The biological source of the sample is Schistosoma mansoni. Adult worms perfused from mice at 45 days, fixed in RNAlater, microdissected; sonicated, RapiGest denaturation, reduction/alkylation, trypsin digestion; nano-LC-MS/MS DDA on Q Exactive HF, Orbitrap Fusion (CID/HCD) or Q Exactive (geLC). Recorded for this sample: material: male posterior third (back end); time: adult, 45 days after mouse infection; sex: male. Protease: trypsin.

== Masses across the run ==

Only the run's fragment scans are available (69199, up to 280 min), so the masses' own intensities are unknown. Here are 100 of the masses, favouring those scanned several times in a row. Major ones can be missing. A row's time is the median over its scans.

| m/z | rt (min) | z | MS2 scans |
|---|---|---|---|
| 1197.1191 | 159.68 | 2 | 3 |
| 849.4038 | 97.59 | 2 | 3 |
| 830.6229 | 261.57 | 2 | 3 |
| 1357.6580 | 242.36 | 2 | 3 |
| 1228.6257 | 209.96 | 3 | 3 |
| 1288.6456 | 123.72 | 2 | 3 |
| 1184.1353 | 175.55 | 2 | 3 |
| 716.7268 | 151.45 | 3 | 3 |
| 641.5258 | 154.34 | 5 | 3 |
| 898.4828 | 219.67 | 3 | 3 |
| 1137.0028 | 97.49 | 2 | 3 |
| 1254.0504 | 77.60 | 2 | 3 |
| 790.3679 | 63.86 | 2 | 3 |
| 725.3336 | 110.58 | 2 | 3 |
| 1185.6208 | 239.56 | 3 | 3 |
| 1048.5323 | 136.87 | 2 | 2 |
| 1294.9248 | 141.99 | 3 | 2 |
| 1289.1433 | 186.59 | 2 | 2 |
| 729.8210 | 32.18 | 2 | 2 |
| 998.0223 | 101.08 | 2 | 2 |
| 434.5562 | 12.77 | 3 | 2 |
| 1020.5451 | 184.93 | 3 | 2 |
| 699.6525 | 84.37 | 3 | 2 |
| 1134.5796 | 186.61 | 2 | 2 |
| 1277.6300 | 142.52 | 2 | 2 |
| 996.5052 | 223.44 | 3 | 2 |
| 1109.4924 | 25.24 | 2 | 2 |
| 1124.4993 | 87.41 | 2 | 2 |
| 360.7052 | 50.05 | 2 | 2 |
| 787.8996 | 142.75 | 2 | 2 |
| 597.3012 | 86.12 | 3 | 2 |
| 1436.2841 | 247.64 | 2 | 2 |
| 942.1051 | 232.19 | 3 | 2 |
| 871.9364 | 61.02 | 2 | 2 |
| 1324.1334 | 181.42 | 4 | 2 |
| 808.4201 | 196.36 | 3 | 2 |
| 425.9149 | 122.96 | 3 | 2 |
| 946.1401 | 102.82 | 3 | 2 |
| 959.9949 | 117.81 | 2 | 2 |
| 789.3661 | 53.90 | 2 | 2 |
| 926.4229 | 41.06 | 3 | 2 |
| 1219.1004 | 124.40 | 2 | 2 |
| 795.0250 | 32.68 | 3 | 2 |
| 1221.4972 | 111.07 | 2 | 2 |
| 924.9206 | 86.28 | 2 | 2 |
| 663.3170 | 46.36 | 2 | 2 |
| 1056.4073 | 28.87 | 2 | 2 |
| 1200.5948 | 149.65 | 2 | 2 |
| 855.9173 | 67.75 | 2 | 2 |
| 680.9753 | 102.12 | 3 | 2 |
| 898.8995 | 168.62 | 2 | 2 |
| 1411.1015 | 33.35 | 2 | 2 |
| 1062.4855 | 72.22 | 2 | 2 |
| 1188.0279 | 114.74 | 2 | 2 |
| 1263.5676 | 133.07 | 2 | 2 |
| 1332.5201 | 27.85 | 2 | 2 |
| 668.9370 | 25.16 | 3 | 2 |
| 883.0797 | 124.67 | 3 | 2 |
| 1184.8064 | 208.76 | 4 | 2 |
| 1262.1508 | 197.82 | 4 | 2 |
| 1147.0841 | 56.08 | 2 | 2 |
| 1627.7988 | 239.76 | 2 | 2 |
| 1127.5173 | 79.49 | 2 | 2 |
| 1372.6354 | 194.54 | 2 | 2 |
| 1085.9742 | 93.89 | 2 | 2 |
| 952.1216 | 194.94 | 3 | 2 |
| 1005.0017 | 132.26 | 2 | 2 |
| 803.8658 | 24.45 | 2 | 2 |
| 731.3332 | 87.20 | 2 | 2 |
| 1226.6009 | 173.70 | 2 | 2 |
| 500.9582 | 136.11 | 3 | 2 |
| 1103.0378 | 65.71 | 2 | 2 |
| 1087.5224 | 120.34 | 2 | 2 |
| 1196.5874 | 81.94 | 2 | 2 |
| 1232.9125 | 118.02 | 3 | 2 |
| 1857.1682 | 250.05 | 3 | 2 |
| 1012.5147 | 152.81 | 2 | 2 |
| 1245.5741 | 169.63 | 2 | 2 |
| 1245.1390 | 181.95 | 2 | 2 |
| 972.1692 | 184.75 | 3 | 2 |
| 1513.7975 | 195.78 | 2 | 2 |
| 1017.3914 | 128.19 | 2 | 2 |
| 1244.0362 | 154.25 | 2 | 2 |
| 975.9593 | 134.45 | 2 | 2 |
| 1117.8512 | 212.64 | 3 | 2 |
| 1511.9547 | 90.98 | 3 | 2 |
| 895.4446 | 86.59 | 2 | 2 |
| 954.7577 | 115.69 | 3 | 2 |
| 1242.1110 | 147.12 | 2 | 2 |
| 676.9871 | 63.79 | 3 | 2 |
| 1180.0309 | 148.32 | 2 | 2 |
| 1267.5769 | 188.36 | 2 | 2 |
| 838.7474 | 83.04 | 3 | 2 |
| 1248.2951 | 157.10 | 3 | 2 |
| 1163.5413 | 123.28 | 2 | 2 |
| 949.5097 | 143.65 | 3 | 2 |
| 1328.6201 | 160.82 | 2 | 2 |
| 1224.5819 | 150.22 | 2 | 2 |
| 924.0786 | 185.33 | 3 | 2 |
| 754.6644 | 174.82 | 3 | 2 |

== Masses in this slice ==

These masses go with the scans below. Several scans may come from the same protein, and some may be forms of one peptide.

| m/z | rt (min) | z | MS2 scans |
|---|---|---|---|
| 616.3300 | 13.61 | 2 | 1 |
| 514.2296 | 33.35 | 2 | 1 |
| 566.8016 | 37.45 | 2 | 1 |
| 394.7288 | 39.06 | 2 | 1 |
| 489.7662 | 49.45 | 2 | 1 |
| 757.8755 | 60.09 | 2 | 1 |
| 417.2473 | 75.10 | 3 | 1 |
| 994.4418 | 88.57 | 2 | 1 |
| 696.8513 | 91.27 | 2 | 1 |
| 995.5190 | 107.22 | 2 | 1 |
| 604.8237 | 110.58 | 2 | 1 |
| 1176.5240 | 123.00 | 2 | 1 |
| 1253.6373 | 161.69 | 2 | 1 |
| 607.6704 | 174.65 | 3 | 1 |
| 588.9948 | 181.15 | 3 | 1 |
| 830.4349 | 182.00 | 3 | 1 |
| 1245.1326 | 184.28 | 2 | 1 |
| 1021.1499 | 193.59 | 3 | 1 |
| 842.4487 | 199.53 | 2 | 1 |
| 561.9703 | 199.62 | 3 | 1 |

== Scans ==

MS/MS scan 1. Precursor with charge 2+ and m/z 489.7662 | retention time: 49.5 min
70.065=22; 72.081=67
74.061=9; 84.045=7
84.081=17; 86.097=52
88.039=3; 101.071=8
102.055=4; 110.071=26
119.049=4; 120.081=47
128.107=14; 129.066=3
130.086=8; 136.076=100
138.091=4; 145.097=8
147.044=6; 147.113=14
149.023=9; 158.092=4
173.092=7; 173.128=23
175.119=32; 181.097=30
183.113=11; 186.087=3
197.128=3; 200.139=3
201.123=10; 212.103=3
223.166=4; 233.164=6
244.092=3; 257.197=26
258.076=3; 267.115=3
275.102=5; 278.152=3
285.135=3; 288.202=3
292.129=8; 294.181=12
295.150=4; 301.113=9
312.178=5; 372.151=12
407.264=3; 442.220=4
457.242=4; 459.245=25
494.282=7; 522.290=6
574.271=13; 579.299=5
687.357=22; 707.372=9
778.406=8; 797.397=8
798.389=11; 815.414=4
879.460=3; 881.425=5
Peak annotations: {"immonium V": 72.081, "immonium L/I": 86.097, "immonium F": 120.081, "a2+": 173.128, "immonium K-NH3": 84.081, "y1+": 147.113, "internal-AGQD": 372.151, "y2+": 294.181, "b2-H2O+": 183.113, "b2+": 201.123, "internal-GQD": 301.113, "immonium T": 74.061, "y6+": 707.372, "y7+": 778.406, "immonium Q": 101.071, "y1-NH3+": 130.086, "immonium Q-NH3": 84.045, "y4+": 522.290, "b5+": 457.242, "y3+": 407.264, "immonium D": 88.039, "y8+": 879.460}
Likeliest peptide: VTAGQDIFK (high)
From: Dihydrolipoyllysine-residue succinyltransferase component of 2-oxoglutarate dehydrogenase complex, mitochondrial (A0A3Q0KJW2)

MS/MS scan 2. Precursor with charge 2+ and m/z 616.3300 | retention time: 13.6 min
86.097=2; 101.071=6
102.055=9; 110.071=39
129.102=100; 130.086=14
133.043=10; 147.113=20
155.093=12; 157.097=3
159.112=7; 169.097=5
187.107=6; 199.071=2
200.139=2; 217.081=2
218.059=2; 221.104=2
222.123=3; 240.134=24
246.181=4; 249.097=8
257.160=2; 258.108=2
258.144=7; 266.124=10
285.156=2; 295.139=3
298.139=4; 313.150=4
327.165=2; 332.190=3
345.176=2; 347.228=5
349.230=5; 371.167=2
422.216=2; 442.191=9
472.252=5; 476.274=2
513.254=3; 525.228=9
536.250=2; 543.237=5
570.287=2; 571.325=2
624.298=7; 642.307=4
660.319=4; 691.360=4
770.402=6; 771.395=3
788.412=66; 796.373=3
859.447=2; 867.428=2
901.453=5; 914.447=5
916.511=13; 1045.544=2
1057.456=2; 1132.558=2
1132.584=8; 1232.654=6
Peak annotations: {"y1-H2O+": 129.102, "y7+": 788.412, "y1+": 147.113, "y1-NH3+": 130.086, "y8+": 916.511, "immonium E": 102.055, "internal-PSQE": 442.191, "y10+": 1132.584, "a2+": 159.112, "immonium Q": 101.071, "b2+": 187.107, "y7-H2O+": 770.402, "y3+": 347.228, "b2-H2O+": 169.097, "internal-PSQET": 543.237, "y6+": 691.360, "internal-PSQETV": 642.307, "internal-PSQ": 313.150, "b3-H2O+": 298.139, "y2+": 246.181, "internal-PSQ-H2O": 295.139, "internal-SEK": 345.176, "y4+": 476.274, "internal-SEK-H2O": 327.165, "y9+": 1045.544}
Likeliest peptide: VSEKPSQETVK (high)
From: Dihydrolipoyllysine-residue succinyltransferase component of 2-oxoglutarate dehydrogenase complex, mitochondrial (A0A3Q0KJW2)

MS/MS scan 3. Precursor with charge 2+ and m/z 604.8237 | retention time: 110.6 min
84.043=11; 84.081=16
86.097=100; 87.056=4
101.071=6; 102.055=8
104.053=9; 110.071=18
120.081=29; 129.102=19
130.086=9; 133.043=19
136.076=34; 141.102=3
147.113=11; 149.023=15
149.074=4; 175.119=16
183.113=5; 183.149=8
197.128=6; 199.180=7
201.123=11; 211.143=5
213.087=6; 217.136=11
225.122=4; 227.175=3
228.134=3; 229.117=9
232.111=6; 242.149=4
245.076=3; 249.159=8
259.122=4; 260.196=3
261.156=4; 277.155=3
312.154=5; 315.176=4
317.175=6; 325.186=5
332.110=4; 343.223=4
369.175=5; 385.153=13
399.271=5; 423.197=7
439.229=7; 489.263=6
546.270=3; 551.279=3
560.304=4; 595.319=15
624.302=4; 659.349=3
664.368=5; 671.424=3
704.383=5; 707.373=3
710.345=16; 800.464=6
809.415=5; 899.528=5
Peak annotations: {"immonium L/I": 86.097, "immonium Y": 136.076, "y1-H2O+": 129.102, "immonium K-NH3": 84.081, "y1+": 147.113, "a2+": 201.123, "immonium E-H2O": 84.043, "y1-NH3+": 130.086, "b2+": 229.117, "immonium E": 102.055, "y6+": 704.383, "internal-SDE": 332.110, "y2+": 260.196}
Likeliest peptide: IDYILSDELK (fairly high)
From: Valine--tRNA ligase (A0A3Q0KJL0)
Apparently also in the isolation window: QLC[Carbamidomethyl]VDGVTYR (2+, m/z 605.80): y1+ 175.119, b2+ 242.149, y3+ 439.229, y5+ 595.319, y6+ 710.345, y7+ 809.415

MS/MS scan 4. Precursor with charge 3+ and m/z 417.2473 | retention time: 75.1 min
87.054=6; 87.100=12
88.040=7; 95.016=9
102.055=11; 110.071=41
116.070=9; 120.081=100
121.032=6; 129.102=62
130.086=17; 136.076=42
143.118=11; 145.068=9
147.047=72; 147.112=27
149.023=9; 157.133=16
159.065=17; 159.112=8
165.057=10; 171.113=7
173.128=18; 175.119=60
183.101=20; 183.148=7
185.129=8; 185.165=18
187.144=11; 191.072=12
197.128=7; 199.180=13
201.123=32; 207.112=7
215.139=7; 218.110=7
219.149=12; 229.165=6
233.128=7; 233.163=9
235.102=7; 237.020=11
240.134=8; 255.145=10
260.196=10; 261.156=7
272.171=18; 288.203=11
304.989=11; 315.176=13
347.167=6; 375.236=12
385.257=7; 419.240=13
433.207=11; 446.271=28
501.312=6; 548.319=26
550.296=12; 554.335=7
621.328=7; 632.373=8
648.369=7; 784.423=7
Peak annotations: {"b2-H2O++": 120.081, "y1+": 175.119, "y4+": 446.271, "y3+": 375.236, "y2+": 288.203, "y6+": 632.373, "b2-NH3+": 240.134, "a2+": 229.165}
Likeliest peptide: KQFTLSVASIR (high)
From: Vacuolar protein-sorting-associated protein 25 (G4LXB4)

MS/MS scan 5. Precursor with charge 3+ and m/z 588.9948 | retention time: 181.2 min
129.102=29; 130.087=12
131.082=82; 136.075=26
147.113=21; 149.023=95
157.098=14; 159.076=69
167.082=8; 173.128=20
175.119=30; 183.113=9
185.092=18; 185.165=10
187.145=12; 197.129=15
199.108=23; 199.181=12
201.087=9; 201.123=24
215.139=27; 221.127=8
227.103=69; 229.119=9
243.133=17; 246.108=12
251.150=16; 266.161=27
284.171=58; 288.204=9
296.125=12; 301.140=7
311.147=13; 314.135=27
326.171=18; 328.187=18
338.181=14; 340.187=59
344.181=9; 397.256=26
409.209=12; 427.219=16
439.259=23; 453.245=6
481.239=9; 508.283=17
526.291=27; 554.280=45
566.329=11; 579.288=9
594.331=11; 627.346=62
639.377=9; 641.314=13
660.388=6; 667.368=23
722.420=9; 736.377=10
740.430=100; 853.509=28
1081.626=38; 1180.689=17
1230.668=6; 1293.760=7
Peak annotations: {"y6+": 740.430, "a2+": 131.082, "b2+": 159.076, "y5+": 627.346, "internal-PEL": 340.187, "y2+": 284.171, "internal-PELVD": 554.280, "y9+": 1081.626, "y1-H2O+": 129.102, "y7+": 853.509, "internal-SPE": 314.135, "y2-H2O+": 266.161, "y3+": 397.256, "internal-PELVDL": 667.368, "y1+": 147.113, "internal-LTE-H2O": 326.171, "internal-LVD": 328.187, "y10+": 1180.689, "y4-H2O+": 508.283, "internal-SPEL": 427.219, "b3+": 246.108, "internal-SPE-H2O": 296.125, "y1-NH3+": 130.087, "internal-TELH": 481.239, "internal-LTE": 344.181, "y6-H2O+": 722.420}
Likeliest peptide: SASPELVDLILTELHK (high)
From: Vacuolar protein-sorting-associated protein 25 (G4LXB4)

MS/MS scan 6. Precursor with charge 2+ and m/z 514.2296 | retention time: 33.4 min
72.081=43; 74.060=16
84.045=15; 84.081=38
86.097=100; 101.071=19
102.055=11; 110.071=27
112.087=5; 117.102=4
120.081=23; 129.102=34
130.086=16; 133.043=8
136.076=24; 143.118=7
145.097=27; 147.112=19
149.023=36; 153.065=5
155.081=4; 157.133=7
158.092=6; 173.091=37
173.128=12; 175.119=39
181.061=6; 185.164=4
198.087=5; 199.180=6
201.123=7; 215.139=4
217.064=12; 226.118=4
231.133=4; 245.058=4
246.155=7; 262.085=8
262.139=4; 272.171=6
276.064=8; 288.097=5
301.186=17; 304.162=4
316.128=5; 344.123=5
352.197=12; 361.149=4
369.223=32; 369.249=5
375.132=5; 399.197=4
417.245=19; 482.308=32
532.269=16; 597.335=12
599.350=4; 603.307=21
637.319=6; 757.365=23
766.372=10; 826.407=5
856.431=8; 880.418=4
Peak annotations: {"immonium L/I": 86.097, "y1+": 175.119, "immonium Y": 136.076, "y5+": 603.307, "y3+": 417.245, "y4+": 532.269, "immonium E-H2O": 84.045, "immonium E": 102.055, "y6+": 766.372, "b2+": 262.085, "y1-NH3+": 158.092, "immonium R-NH3": 112.087, "b2-CH4SO+": 198.087, "y2+": 304.162, "b3-CH4SO+": 361.149, "y7+": 880.418, "b2-NH3+": 245.058}
Likeliest peptide: M[Oxidation]NYADIER (high)
From: Dihydrolipoyllysine-residue succinyltransferase component of 2-oxoglutarate dehydrogenase complex, mitochondrial (A0A3Q0KJW2)
Apparently also in the isolation window: TAVC[Carbamidomethyl]DIPPR (2+, m/z 514.76): b2+ 173.091, y2+ 272.171, y3+ 369.223, y4+ 482.308, y5+ 597.335, y6+ 757.365, y7+ 856.431

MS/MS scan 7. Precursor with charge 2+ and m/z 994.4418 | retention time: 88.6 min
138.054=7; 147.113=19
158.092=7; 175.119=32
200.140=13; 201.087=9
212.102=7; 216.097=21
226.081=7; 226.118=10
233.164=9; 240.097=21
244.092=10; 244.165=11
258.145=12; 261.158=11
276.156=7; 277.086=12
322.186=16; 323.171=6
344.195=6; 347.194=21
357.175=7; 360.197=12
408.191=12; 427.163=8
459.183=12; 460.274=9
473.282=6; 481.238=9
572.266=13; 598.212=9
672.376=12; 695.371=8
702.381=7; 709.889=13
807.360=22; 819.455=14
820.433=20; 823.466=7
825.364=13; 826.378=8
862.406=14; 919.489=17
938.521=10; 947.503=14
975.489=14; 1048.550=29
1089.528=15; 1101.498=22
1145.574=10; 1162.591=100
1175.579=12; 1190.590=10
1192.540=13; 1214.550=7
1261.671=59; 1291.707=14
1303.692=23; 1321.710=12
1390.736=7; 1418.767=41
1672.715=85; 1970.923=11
Peak annotations: {"y3+": 347.194, "y1+": 147.113, "y9+": 1089.528, "y8+": 975.489, "y7+": 862.406, "y2-H2O+": 258.145, "b3+": 408.191, "b2+": 261.158, "y10+": 1190.590, "y4+": 460.274, "a2+": 233.164, "y6+": 702.381, "y2+": 276.156, "b3-CH4SO+": 344.195}
Likeliest peptide: IFM[Oxidation]EM[Oxidation]NTNLC[Carbamidomethyl]NQLAEK (fairly high)
From: Serine/threonine protein phosphatase 2A regulatory subunit (G4V7Y4)

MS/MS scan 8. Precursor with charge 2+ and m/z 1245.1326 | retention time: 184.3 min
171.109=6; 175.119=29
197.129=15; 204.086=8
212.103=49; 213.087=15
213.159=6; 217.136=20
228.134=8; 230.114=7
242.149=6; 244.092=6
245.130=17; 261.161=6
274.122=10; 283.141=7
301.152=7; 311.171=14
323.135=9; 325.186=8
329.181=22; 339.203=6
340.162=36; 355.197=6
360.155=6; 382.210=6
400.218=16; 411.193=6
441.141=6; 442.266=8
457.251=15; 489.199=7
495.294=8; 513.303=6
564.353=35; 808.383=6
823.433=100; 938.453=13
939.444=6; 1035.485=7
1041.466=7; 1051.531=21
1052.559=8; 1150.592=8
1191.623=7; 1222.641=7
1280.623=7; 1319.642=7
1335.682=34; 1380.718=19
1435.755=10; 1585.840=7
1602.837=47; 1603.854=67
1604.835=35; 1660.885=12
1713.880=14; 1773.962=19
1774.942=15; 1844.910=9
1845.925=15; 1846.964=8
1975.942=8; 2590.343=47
Peak annotations: {"y7+": 823.433, "y15+ isotope": 1603.854, "b3-H2O+": 212.103, "y15+": 1602.837, "y4+": 564.353, "y12+": 1335.682, "y1+": 175.119, "b4+": 329.181, "y9+": 1051.531, "internal-LM-CO": 217.136, "internal-LM": 245.130, "b5+": 400.218, "y17+": 1845.925, "y16-NH3+": 1713.880, "b4-H2O+": 311.171, "y8+": 938.453, "b6-H2O+": 495.294, "y10+": 1150.592, "y15-NH3+": 1585.840, "b3+": 230.114, "internal-VI": 213.159, "b5-H2O+": 382.210, "internal-DQ": 244.092, "b6+": 513.303, "internal-LMD": 360.155, "internal-AVA": 242.149}
Likeliest peptide: ASAVALMDQPAVNAVIDGSDIIYR (high)
From: Dihydrolipoyllysine-residue succinyltransferase component of 2-oxoglutarate dehydrogenase complex, mitochondrial (A0A3Q0KJW2)

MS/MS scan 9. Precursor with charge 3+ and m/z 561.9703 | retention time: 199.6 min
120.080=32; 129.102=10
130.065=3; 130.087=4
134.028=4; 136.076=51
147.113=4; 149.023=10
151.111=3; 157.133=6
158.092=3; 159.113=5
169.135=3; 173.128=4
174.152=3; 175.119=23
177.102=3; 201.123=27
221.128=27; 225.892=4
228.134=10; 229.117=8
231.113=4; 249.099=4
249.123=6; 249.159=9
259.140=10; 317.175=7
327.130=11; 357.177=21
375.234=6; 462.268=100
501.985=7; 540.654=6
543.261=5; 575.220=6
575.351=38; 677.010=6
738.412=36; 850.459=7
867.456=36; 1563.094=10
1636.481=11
Peak annotations: {"y4+": 462.268, "immonium Y": 136.076, "y5+": 575.351, "y7+": 867.456, "y6+": 738.412, "immonium F": 120.080, "internal-IS": 201.123, "a2+": 221.128, "y1+": 175.119, "internal-LNE": 357.177, "internal-LN": 228.134, "y2-NH3+": 259.140, "internal-VE": 229.117, "b2+": 249.123, "y3+": 375.234, "b2-H2O+": 231.113, "internal-IS-CO": 173.128, "y1-NH3+": 158.092}
Likeliest peptide: TFLNELVEYISVTR (high)
From: Serine/threonine protein phosphatase 2A regulatory subunit (G4V7Y4)

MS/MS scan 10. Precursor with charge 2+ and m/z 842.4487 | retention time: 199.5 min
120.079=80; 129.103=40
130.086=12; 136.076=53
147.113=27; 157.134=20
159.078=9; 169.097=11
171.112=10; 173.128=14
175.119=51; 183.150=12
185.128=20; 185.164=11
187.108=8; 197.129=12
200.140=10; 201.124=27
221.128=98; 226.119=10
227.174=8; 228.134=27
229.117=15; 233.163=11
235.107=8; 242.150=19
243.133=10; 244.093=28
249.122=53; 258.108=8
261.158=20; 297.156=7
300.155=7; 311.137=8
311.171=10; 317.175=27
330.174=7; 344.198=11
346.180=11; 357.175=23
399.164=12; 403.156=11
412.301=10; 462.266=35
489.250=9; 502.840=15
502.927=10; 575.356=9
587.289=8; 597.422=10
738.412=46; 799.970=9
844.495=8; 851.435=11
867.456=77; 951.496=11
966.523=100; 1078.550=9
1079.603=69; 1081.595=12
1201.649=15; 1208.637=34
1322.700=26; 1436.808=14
The same neutral mass as scan 9, at another charge and at about the same time. Shared peaks include scan 9's b2+, y1+, y4+, y5+, y6+ and y7+.
Peak annotations: {"y8+": 966.523, "a2+": 221.128, "immonium F": 120.079, "y7+": 867.456, "y9+": 1079.603, "immonium Y": 136.076, "b2+": 249.122, "y1+": 175.119, "y6+": 738.412, "y4+": 462.266, "y10+": 1208.637, "internal-NE": 244.093, "internal-IS": 201.124, "internal-LN": 228.134, "y11+": 1322.700, "internal-LNE": 357.175, "internal-FL": 261.158, "internal-VE": 229.117, "internal-IS-CO": 173.128, "internal-FL-CO": 233.163, "b3-H2O+": 344.198, "internal-SV-H2O": 169.097, "internal-LN-CO": 200.140, "internal-EL": 243.133, "y5+": 575.356, "b5-H2O+": 587.289, "internal-SV": 187.108}
Likeliest peptide: TFLNELVEYISVTR (high)
From: Serine/threonine protein phosphatase 2A regulatory subunit (G4V7Y4)

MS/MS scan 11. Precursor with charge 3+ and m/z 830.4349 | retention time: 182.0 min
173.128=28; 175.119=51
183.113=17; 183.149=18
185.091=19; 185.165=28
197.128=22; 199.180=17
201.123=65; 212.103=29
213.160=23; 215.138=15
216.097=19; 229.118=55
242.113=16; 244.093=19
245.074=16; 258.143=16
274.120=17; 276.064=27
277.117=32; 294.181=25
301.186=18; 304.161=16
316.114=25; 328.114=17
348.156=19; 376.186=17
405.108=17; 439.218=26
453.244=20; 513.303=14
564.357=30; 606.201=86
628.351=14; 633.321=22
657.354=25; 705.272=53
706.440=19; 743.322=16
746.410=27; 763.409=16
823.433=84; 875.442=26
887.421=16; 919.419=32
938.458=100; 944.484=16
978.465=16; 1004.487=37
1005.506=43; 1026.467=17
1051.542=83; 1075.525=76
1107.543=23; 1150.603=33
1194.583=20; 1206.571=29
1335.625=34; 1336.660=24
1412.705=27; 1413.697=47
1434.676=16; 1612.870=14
Same neutral mass as scan 8, in a different charge state, but 2 min earlier. The peaks in common include scan 8's b6+, y1+, y4+, y7+, y8+, y9+ and y10+.
Peak annotations: {"y8+": 938.458, "y7+": 823.433, "y9+": 1051.542, "y1+": 175.119, "y10+": 1150.603, "y4+": 564.357, "b3-H2O+": 212.103, "internal-PAVNA": 453.244, "internal-SAV": 258.143, "b9+": 887.421, "b6+": 513.303}
Likeliest peptide: ASAVALMDQPAVNAVIDGSDIIYR (fairly high)
From: Dihydrolipoyllysine-residue succinyltransferase component of 2-oxoglutarate dehydrogenase complex, mitochondrial (A0A3Q0KJW2)

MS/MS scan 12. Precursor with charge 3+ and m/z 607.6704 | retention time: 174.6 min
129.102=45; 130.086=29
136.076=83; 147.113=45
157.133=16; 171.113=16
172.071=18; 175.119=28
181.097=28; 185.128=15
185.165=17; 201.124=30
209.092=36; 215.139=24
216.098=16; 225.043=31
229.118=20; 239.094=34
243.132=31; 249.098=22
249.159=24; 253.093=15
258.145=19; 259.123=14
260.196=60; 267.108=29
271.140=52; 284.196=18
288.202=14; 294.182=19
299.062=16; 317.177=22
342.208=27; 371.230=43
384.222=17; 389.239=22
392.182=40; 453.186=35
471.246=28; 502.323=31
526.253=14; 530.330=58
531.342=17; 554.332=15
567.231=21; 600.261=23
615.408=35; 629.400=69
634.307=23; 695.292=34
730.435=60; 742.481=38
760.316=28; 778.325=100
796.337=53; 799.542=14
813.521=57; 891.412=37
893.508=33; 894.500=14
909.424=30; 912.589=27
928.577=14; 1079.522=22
Peak annotations: {"b6-H2O+": 778.325, "y6+": 629.400, "y2+": 260.196, "y5+": 530.330, "y8+": 813.521, "b6+": 796.337, "internal-VGN": 271.140, "y1+": 147.113, "y1-H2O+": 129.102, "y7+": 742.481, "b7-H2O+": 891.412, "b3+": 453.186, "b5+": 695.292, "b7+": 909.424, "y1-NH3+": 130.086, "b2+": 267.108, "y9+": 912.589, "b2-H2O+": 249.098, "b9+": 1079.522, "b4+": 567.231, "internal-IVA": 284.196, "internal-LVGN": 384.222}
Likeliest peptide: EHWNQTIVALVGNVLK (high)
From: Serine/threonine protein phosphatase 2A regulatory subunit (G4V7Y4)

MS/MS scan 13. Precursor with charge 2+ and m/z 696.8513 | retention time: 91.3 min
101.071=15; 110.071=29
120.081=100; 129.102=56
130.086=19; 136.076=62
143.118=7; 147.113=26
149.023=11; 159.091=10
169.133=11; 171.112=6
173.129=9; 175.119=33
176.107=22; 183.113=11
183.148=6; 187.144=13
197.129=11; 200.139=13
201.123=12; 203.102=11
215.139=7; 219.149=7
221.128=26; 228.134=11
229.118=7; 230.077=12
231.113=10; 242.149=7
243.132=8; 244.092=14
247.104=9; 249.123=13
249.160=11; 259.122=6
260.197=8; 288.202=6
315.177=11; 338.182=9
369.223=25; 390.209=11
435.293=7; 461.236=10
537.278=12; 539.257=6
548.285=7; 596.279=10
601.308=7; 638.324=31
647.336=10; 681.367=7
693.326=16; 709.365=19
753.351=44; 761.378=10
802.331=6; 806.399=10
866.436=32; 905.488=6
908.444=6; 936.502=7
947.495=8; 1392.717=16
Peak annotations: {"immonium F": 120.081, "y1-H2O+": 129.102, "y1+": 147.113, "y1-NH3+": 130.086, "immonium Q": 101.071, "b3+": 230.077, "y2+": 260.197, "y7+": 936.502, "y4+": 548.285}
Likeliest peptide: GGDQVLQFC[Carbamidomethyl]QIK (fairly high)
From: Valine--tRNA ligase (A0A3Q0KJL0)

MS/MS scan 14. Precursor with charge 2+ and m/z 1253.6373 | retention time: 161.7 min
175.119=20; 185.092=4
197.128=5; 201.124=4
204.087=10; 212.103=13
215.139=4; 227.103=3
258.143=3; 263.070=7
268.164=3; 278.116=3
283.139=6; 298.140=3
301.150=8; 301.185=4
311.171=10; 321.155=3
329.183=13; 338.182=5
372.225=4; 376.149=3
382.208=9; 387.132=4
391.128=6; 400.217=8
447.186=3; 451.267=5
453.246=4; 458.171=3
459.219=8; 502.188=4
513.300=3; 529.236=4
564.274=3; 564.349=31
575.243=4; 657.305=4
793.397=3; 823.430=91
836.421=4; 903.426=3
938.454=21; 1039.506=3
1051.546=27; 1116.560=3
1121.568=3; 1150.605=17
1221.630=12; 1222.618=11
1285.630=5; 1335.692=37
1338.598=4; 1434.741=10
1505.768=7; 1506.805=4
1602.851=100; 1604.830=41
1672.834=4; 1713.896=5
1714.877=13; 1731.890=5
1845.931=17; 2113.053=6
Peak annotations: {"y15+": 1602.851, "y7+": 823.430, "y12+": 1335.692, "y4+": 564.349, "y9+": 1051.546, "y8+": 938.454, "y1+": 175.119, "y17+": 1845.931, "y10+": 1150.605, "b3-H2O+": 212.103, "b4+": 329.183, "y11+": 1221.630, "y13+": 1434.741, "b4-H2O+": 311.171, "b5-H2O+": 382.208, "b5+": 400.217, "internal-M[Oxidation]D": 263.070, "y14+": 1505.768, "internal-M[Oxidation]DQ": 391.128, "y16-NH3+": 1713.896, "y3+": 451.267, "y2+": 338.182, "internal-PAVNA": 453.246, "a4+": 301.185, "a5+": 372.225, "b9+": 903.426, "internal-PAV": 268.164, "internal-SAV": 258.143, "b6+": 513.300, "y2-NH3+": 321.155}
Likeliest peptide: ASAVALM[Oxidation]DQPAVNAVIDGSDIIYR selected as M+1 (high)
From: Dihydrolipoyllysine-residue succinyltransferase component of 2-oxoglutarate dehydrogenase complex, mitochondrial (A0A3Q0KJW2)

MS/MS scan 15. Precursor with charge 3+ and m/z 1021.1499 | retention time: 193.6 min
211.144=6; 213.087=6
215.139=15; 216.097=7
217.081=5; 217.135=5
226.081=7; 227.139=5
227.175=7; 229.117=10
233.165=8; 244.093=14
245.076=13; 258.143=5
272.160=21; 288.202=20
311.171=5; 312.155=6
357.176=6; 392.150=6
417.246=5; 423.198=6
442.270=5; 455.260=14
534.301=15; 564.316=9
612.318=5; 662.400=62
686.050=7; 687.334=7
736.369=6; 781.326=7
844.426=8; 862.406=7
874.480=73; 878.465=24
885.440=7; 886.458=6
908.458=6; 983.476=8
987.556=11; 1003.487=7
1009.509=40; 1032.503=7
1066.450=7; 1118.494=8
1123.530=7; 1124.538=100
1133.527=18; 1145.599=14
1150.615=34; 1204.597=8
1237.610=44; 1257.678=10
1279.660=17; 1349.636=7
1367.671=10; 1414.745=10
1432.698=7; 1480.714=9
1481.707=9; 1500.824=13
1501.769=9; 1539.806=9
Peak annotations: {"y9+": 1124.538, "y10+": 1237.610, "y8+": 1009.509, "y7+": 878.465, "y2+": 288.202, "b10+": 1133.527, "y12+ isotope": 1481.707, "y4+": 564.316, "y12+": 1480.714, "y11-NH3+": 1349.636, "internal-NEI": 357.176, "y3+": 417.246}
Likeliest peptide: LKDAQNTC[Carbamidomethyl]AMLSTFNEIDMSNLFELR (fairly high)
From: Dihydrolipoyllysine-residue succinyltransferase component of 2-oxoglutarate dehydrogenase complex, mitochondrial (A0A3Q0KJW2)

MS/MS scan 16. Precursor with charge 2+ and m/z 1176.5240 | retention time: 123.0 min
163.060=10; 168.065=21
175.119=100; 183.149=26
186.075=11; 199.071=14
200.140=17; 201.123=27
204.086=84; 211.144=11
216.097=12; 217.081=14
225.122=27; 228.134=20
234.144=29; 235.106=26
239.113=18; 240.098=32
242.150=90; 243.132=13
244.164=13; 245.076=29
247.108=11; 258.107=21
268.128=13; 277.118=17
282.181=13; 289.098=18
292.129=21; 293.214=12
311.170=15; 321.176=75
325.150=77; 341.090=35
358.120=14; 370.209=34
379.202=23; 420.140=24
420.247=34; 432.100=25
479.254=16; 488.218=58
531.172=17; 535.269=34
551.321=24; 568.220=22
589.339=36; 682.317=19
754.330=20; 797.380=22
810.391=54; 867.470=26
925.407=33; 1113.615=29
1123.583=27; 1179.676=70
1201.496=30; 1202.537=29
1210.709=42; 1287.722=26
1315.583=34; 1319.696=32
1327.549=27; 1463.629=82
Peak annotations: {"b2+": 242.150, "y3+": 321.176, "y8+": 810.391, "y5+": 535.269, "y12+": 1315.583, "y4+": 420.247, "b3+": 370.209, "y9+": 925.407, "y2+": 234.144, "b2-NH3+": 225.122, "internal-C[Carbamidomethyl]C[Carbamidomethyl]V": 420.140}
Likeliest peptide: LQQC[Carbamidomethyl]C[Carbamidomethyl]VVFNFEDSTSDVSSK selected as M+2 (medium); alternatively LQQC[Carbamidomethyl]C[Carbamidomethyl]VVFN[Deamidated]FEDSTSDVSSK selected as M+1 (very low)
From: Serine/threonine protein phosphatase 2A regulatory subunit (G4V7Y4)

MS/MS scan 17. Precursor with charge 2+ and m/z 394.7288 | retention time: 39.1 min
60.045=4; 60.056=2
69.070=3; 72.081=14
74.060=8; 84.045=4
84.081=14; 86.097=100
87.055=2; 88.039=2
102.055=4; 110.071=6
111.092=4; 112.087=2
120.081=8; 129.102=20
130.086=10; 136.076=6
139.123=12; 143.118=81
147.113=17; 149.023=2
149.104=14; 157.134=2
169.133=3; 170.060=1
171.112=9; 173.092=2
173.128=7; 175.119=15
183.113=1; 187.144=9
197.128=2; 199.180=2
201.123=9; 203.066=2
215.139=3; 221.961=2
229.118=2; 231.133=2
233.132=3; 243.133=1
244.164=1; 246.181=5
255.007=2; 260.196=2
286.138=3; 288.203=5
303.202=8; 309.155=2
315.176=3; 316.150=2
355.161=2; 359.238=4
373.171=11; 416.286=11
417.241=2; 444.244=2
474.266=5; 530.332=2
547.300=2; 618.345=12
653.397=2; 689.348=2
Peak annotations: {"immonium L/I": 86.097, "a2+": 143.118, "y1-H2O+": 129.102, "y1+": 147.113, "immonium V": 72.081, "immonium K-NH3": 84.081, "y6+": 618.345, "y4+": 416.286, "b4+": 373.171, "y1-NH3+": 130.086, "internal-IS": 201.123, "b2+": 171.112, "y3+": 303.202, "internal-IS-CO": 173.128, "y2+": 246.181, "immonium S": 60.045, "internal-DLG": 286.138, "b4-H2O+": 355.161, "internal-DL": 229.118, "internal-SD": 203.066, "internal-ISD": 316.150, "immonium D": 88.039, "internal-IS-H2O": 183.113}
Likeliest peptide: GISDLGVK (high)
From: Dihydrolipoyllysine-residue succinyltransferase component of 2-oxoglutarate dehydrogenase complex, mitochondrial (A0A3Q0KJW2)

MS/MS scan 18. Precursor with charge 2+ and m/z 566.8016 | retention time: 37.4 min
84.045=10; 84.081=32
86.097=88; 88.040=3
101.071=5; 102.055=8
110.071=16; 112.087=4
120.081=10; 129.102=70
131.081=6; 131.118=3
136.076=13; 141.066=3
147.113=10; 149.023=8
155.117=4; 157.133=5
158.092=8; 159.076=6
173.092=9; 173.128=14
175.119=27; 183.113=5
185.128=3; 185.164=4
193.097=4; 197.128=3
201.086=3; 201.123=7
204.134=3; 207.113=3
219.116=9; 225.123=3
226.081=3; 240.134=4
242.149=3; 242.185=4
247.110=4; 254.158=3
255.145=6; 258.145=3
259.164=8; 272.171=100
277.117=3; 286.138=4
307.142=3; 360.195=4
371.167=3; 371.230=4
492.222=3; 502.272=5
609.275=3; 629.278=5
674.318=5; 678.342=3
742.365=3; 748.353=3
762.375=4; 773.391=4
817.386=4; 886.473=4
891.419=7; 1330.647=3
Peak annotations: {"y2+": 272.171, "immonium L/I": 86.097, "immonium K-NH3": 84.081, "y1+": 175.119, "immonium F": 120.081, "immonium E-H2O": 84.045, "y1-NH3+": 158.092, "immonium E": 102.055, "y7+": 891.419, "y2-NH3+": 255.145, "b2+": 242.185, "b3+": 371.230, "immonium R-NH3": 112.087, "internal-KE-H2O": 240.134, "y6+": 762.375, "internal-KE": 258.145, "immonium D": 88.040, "y2-H2O+": 254.158, "internal-EF": 277.117}
Likeliest peptide: IKEFVEDPR (fairly high)
From: Dihydrolipoyllysine-residue succinyltransferase component of 2-oxoglutarate dehydrogenase complex, mitochondrial (A0A3Q0KJW2)

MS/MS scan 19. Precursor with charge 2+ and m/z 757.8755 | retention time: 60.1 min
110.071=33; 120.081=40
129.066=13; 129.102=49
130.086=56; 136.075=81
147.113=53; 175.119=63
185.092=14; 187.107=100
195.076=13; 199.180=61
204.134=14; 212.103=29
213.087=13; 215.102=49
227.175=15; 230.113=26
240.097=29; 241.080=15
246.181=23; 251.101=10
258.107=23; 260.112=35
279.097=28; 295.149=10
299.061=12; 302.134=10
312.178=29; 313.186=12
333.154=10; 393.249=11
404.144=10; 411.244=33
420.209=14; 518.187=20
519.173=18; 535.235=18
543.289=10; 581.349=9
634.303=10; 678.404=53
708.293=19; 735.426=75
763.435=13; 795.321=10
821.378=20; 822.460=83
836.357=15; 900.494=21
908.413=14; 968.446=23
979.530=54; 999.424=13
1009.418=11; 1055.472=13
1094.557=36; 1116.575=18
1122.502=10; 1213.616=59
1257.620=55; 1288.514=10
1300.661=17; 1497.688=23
Peak annotations: {"a2+": 187.107, "y10+": 1213.616, "y1-NH3+": 130.086, "y1+": 147.113, "y1-H2O+": 129.102, "b2+": 215.102, "immonium F": 120.081, "immonium H": 110.071, "y2+": 246.181, "y7+": 900.494, "internal-PSEHQE": 708.293, "y9+": 1116.575, "y11+": 1300.661, "y6+": 763.435, "b9+": 1009.418, "y3+": 393.249, "b3+": 302.134, "b10+": 1122.502}
Likeliest peptide: DVSPSEHQELFVK (high)
From: Serine/threonine protein phosphatase 2A regulatory subunit (G4V7Y4)
Apparently also in the isolation window: LISSDYSDVDTDGK (2+, m/z 757.85): y2+ 204.134, b2+ 227.175, y4+ 420.209, y5+ 535.235, y6+ 634.303, y8+ 836.357, y9+ 999.424, y12+ 1288.514

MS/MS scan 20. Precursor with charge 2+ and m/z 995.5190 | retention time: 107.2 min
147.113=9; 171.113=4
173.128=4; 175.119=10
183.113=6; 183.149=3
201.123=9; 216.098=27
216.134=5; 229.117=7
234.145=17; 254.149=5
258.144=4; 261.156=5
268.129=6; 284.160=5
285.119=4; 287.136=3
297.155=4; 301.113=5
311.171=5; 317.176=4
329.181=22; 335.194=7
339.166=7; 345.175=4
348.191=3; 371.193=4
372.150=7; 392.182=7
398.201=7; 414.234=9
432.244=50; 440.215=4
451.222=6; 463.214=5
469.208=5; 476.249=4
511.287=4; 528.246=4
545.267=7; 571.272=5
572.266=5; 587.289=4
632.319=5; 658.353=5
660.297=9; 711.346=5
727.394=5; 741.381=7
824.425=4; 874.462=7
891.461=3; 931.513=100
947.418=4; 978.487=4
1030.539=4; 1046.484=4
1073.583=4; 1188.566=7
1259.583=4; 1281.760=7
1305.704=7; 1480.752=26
Against scan 1, this peptide measures about 1011.51 Da heavier. Recurring here: scan 1's b2+ and y1+. Shifted by that mass: that scan's y2+ to 1305.704 (y12+ here).
Peak annotations: {"y4+": 432.244, "b4+": 329.181, "y2+": 234.145, "b2+": 201.123, "y4-H2O+": 414.234, "y1+": 147.113, "y12+": 1305.704, "y3+": 335.194, "internal-AGQD": 372.150, "b2-H2O+": 183.113, "internal-GQD": 301.113, "b6+": 572.266, "b4-H2O+": 311.171, "b3-H2O+": 254.149, "y2-H2O+": 216.134, "a2+": 173.128, "b5-NH3+": 440.215, "y10+": 1030.539}
Likeliest peptide: VTAGQDIFKIEEGAVPTSK (fairly high)
From: Dihydrolipoyllysine-residue succinyltransferase component of 2-oxoglutarate dehydrogenase complex, mitochondrial (A0A3Q0KJW2)

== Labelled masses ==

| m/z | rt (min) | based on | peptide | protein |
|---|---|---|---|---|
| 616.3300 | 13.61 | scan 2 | VSEKPSQETVK | Dihydrolipoyllysine-residue succinyltransferase component of 2-oxoglutarate dehydrogenase complex, mitochondrial (A0A3Q0KJW2) |
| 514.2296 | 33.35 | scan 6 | M[Oxidation]NYADIER | Dihydrolipoyllysine-residue succinyltransferase component of 2-oxoglutarate dehydrogenase complex, mitochondrial (A0A3Q0KJW2) |
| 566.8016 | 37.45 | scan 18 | IKEFVEDPR | Dihydrolipoyllysine-residue succinyltransferase component of 2-oxoglutarate dehydrogenase complex, mitochondrial (A0A3Q0KJW2) |
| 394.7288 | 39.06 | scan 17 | GISDLGVK | Dihydrolipoyllysine-residue succinyltransferase component of 2-oxoglutarate dehydrogenase complex, mitochondrial (A0A3Q0KJW2) |
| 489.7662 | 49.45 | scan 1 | VTAGQDIFK | Dihydrolipoyllysine-residue succinyltransferase component of 2-oxoglutarate dehydrogenase complex, mitochondrial (A0A3Q0KJW2) |
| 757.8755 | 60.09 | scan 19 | DVSPSEHQELFVK | Serine/threonine protein phosphatase 2A regulatory subunit (G4V7Y4) |
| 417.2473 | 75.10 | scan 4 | KQFTLSVASIR | Vacuolar protein-sorting-associated protein 25 (G4LXB4) |
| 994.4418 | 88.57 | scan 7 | IFM[Oxidation]EM[Oxidation]NTNLC[Carbamidomethyl]NQLAEK | Serine/threonine protein phosphatase 2A regulatory subunit (G4V7Y4) |
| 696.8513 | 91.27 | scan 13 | GGDQVLQFC[Carbamidomethyl]QIK | Valine--tRNA ligase (A0A3Q0KJL0) |
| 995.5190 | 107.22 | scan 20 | VTAGQDIFKIEEGAVPTSK | Dihydrolipoyllysine-residue succinyltransferase component of 2-oxoglutarate dehydrogenase complex, mitochondrial (A0A3Q0KJW2) |
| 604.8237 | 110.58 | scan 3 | IDYILSDELK | Valine--tRNA ligase (A0A3Q0KJL0) |
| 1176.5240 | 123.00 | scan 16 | LQQC[Carbamidomethyl]C[Carbamidomethyl]VVFNFEDSTSDVSSK selected as M+2 (uncertain) | Serine/threonine protein phosphatase 2A regulatory subunit (G4V7Y4) |
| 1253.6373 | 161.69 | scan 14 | ASAVALM[Oxidation]DQPAVNAVIDGSDIIYR selected as M+1 | Dihydrolipoyllysine-residue succinyltransferase component of 2-oxoglutarate dehydrogenase complex, mitochondrial (A0A3Q0KJW2) |
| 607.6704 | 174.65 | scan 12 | EHWNQTIVALVGNVLK | Serine/threonine protein phosphatase 2A regulatory subunit (G4V7Y4) |
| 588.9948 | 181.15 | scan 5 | SASPELVDLILTELHK | Vacuolar protein-sorting-associated protein 25 (G4LXB4) |
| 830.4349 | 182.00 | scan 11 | ASAVALMDQPAVNAVIDGSDIIYR | Dihydrolipoyllysine-residue succinyltransferase component of 2-oxoglutarate dehydrogenase complex, mitochondrial (A0A3Q0KJW2) |
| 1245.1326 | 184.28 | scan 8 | ASAVALMDQPAVNAVIDGSDIIYR | Dihydrolipoyllysine-residue succinyltransferase component of 2-oxoglutarate dehydrogenase complex, mitochondrial (A0A3Q0KJW2) |
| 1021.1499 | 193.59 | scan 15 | LKDAQNTC[Carbamidomethyl]AMLSTFNEIDMSNLFELR | Dihydrolipoyllysine-residue succinyltransferase component of 2-oxoglutarate dehydrogenase complex, mitochondrial (A0A3Q0KJW2) |
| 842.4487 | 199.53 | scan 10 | TFLNELVEYISVTR | Serine/threonine protein phosphatase 2A regulatory subunit (G4V7Y4) |
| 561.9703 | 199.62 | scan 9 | TFLNELVEYISVTR | Serine/threonine protein phosphatase 2A regulatory subunit (G4V7Y4) |

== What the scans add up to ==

- Scans 1, 2, 6, 8, 11, 14, 15, 17, 18 and 20: 8 peptides of Dihydrolipoyllysine-residue succinyltransferase component of 2-oxoglutarate dehydrogenase complex, mitochondrial (A0A3Q0KJW2). These scans cover residues 122-151, 211-236, 260-283, 309-324 and 410-418 of its 424 residues.
- Scans 3 and 13: 2 peptides of Valine--tRNA ligase (A0A3Q0KJL0). These scans cover residues 1167-1188 of its 1288 residues.
- Scans 4 and 5: 2 peptides of Vacuolar protein-sorting-associated protein 25 (G4LXB4). These scans cover residues 49-59 and 74-89 of its 180 residues.
- Scans 7, 9, 10, 12, 16 and 19: 5 peptides of Serine/threonine protein phosphatase 2A regulatory subunit (G4V7Y4). These scans cover residues 47-59, 61-80, 85-98 and 391-422 of its 487 residues.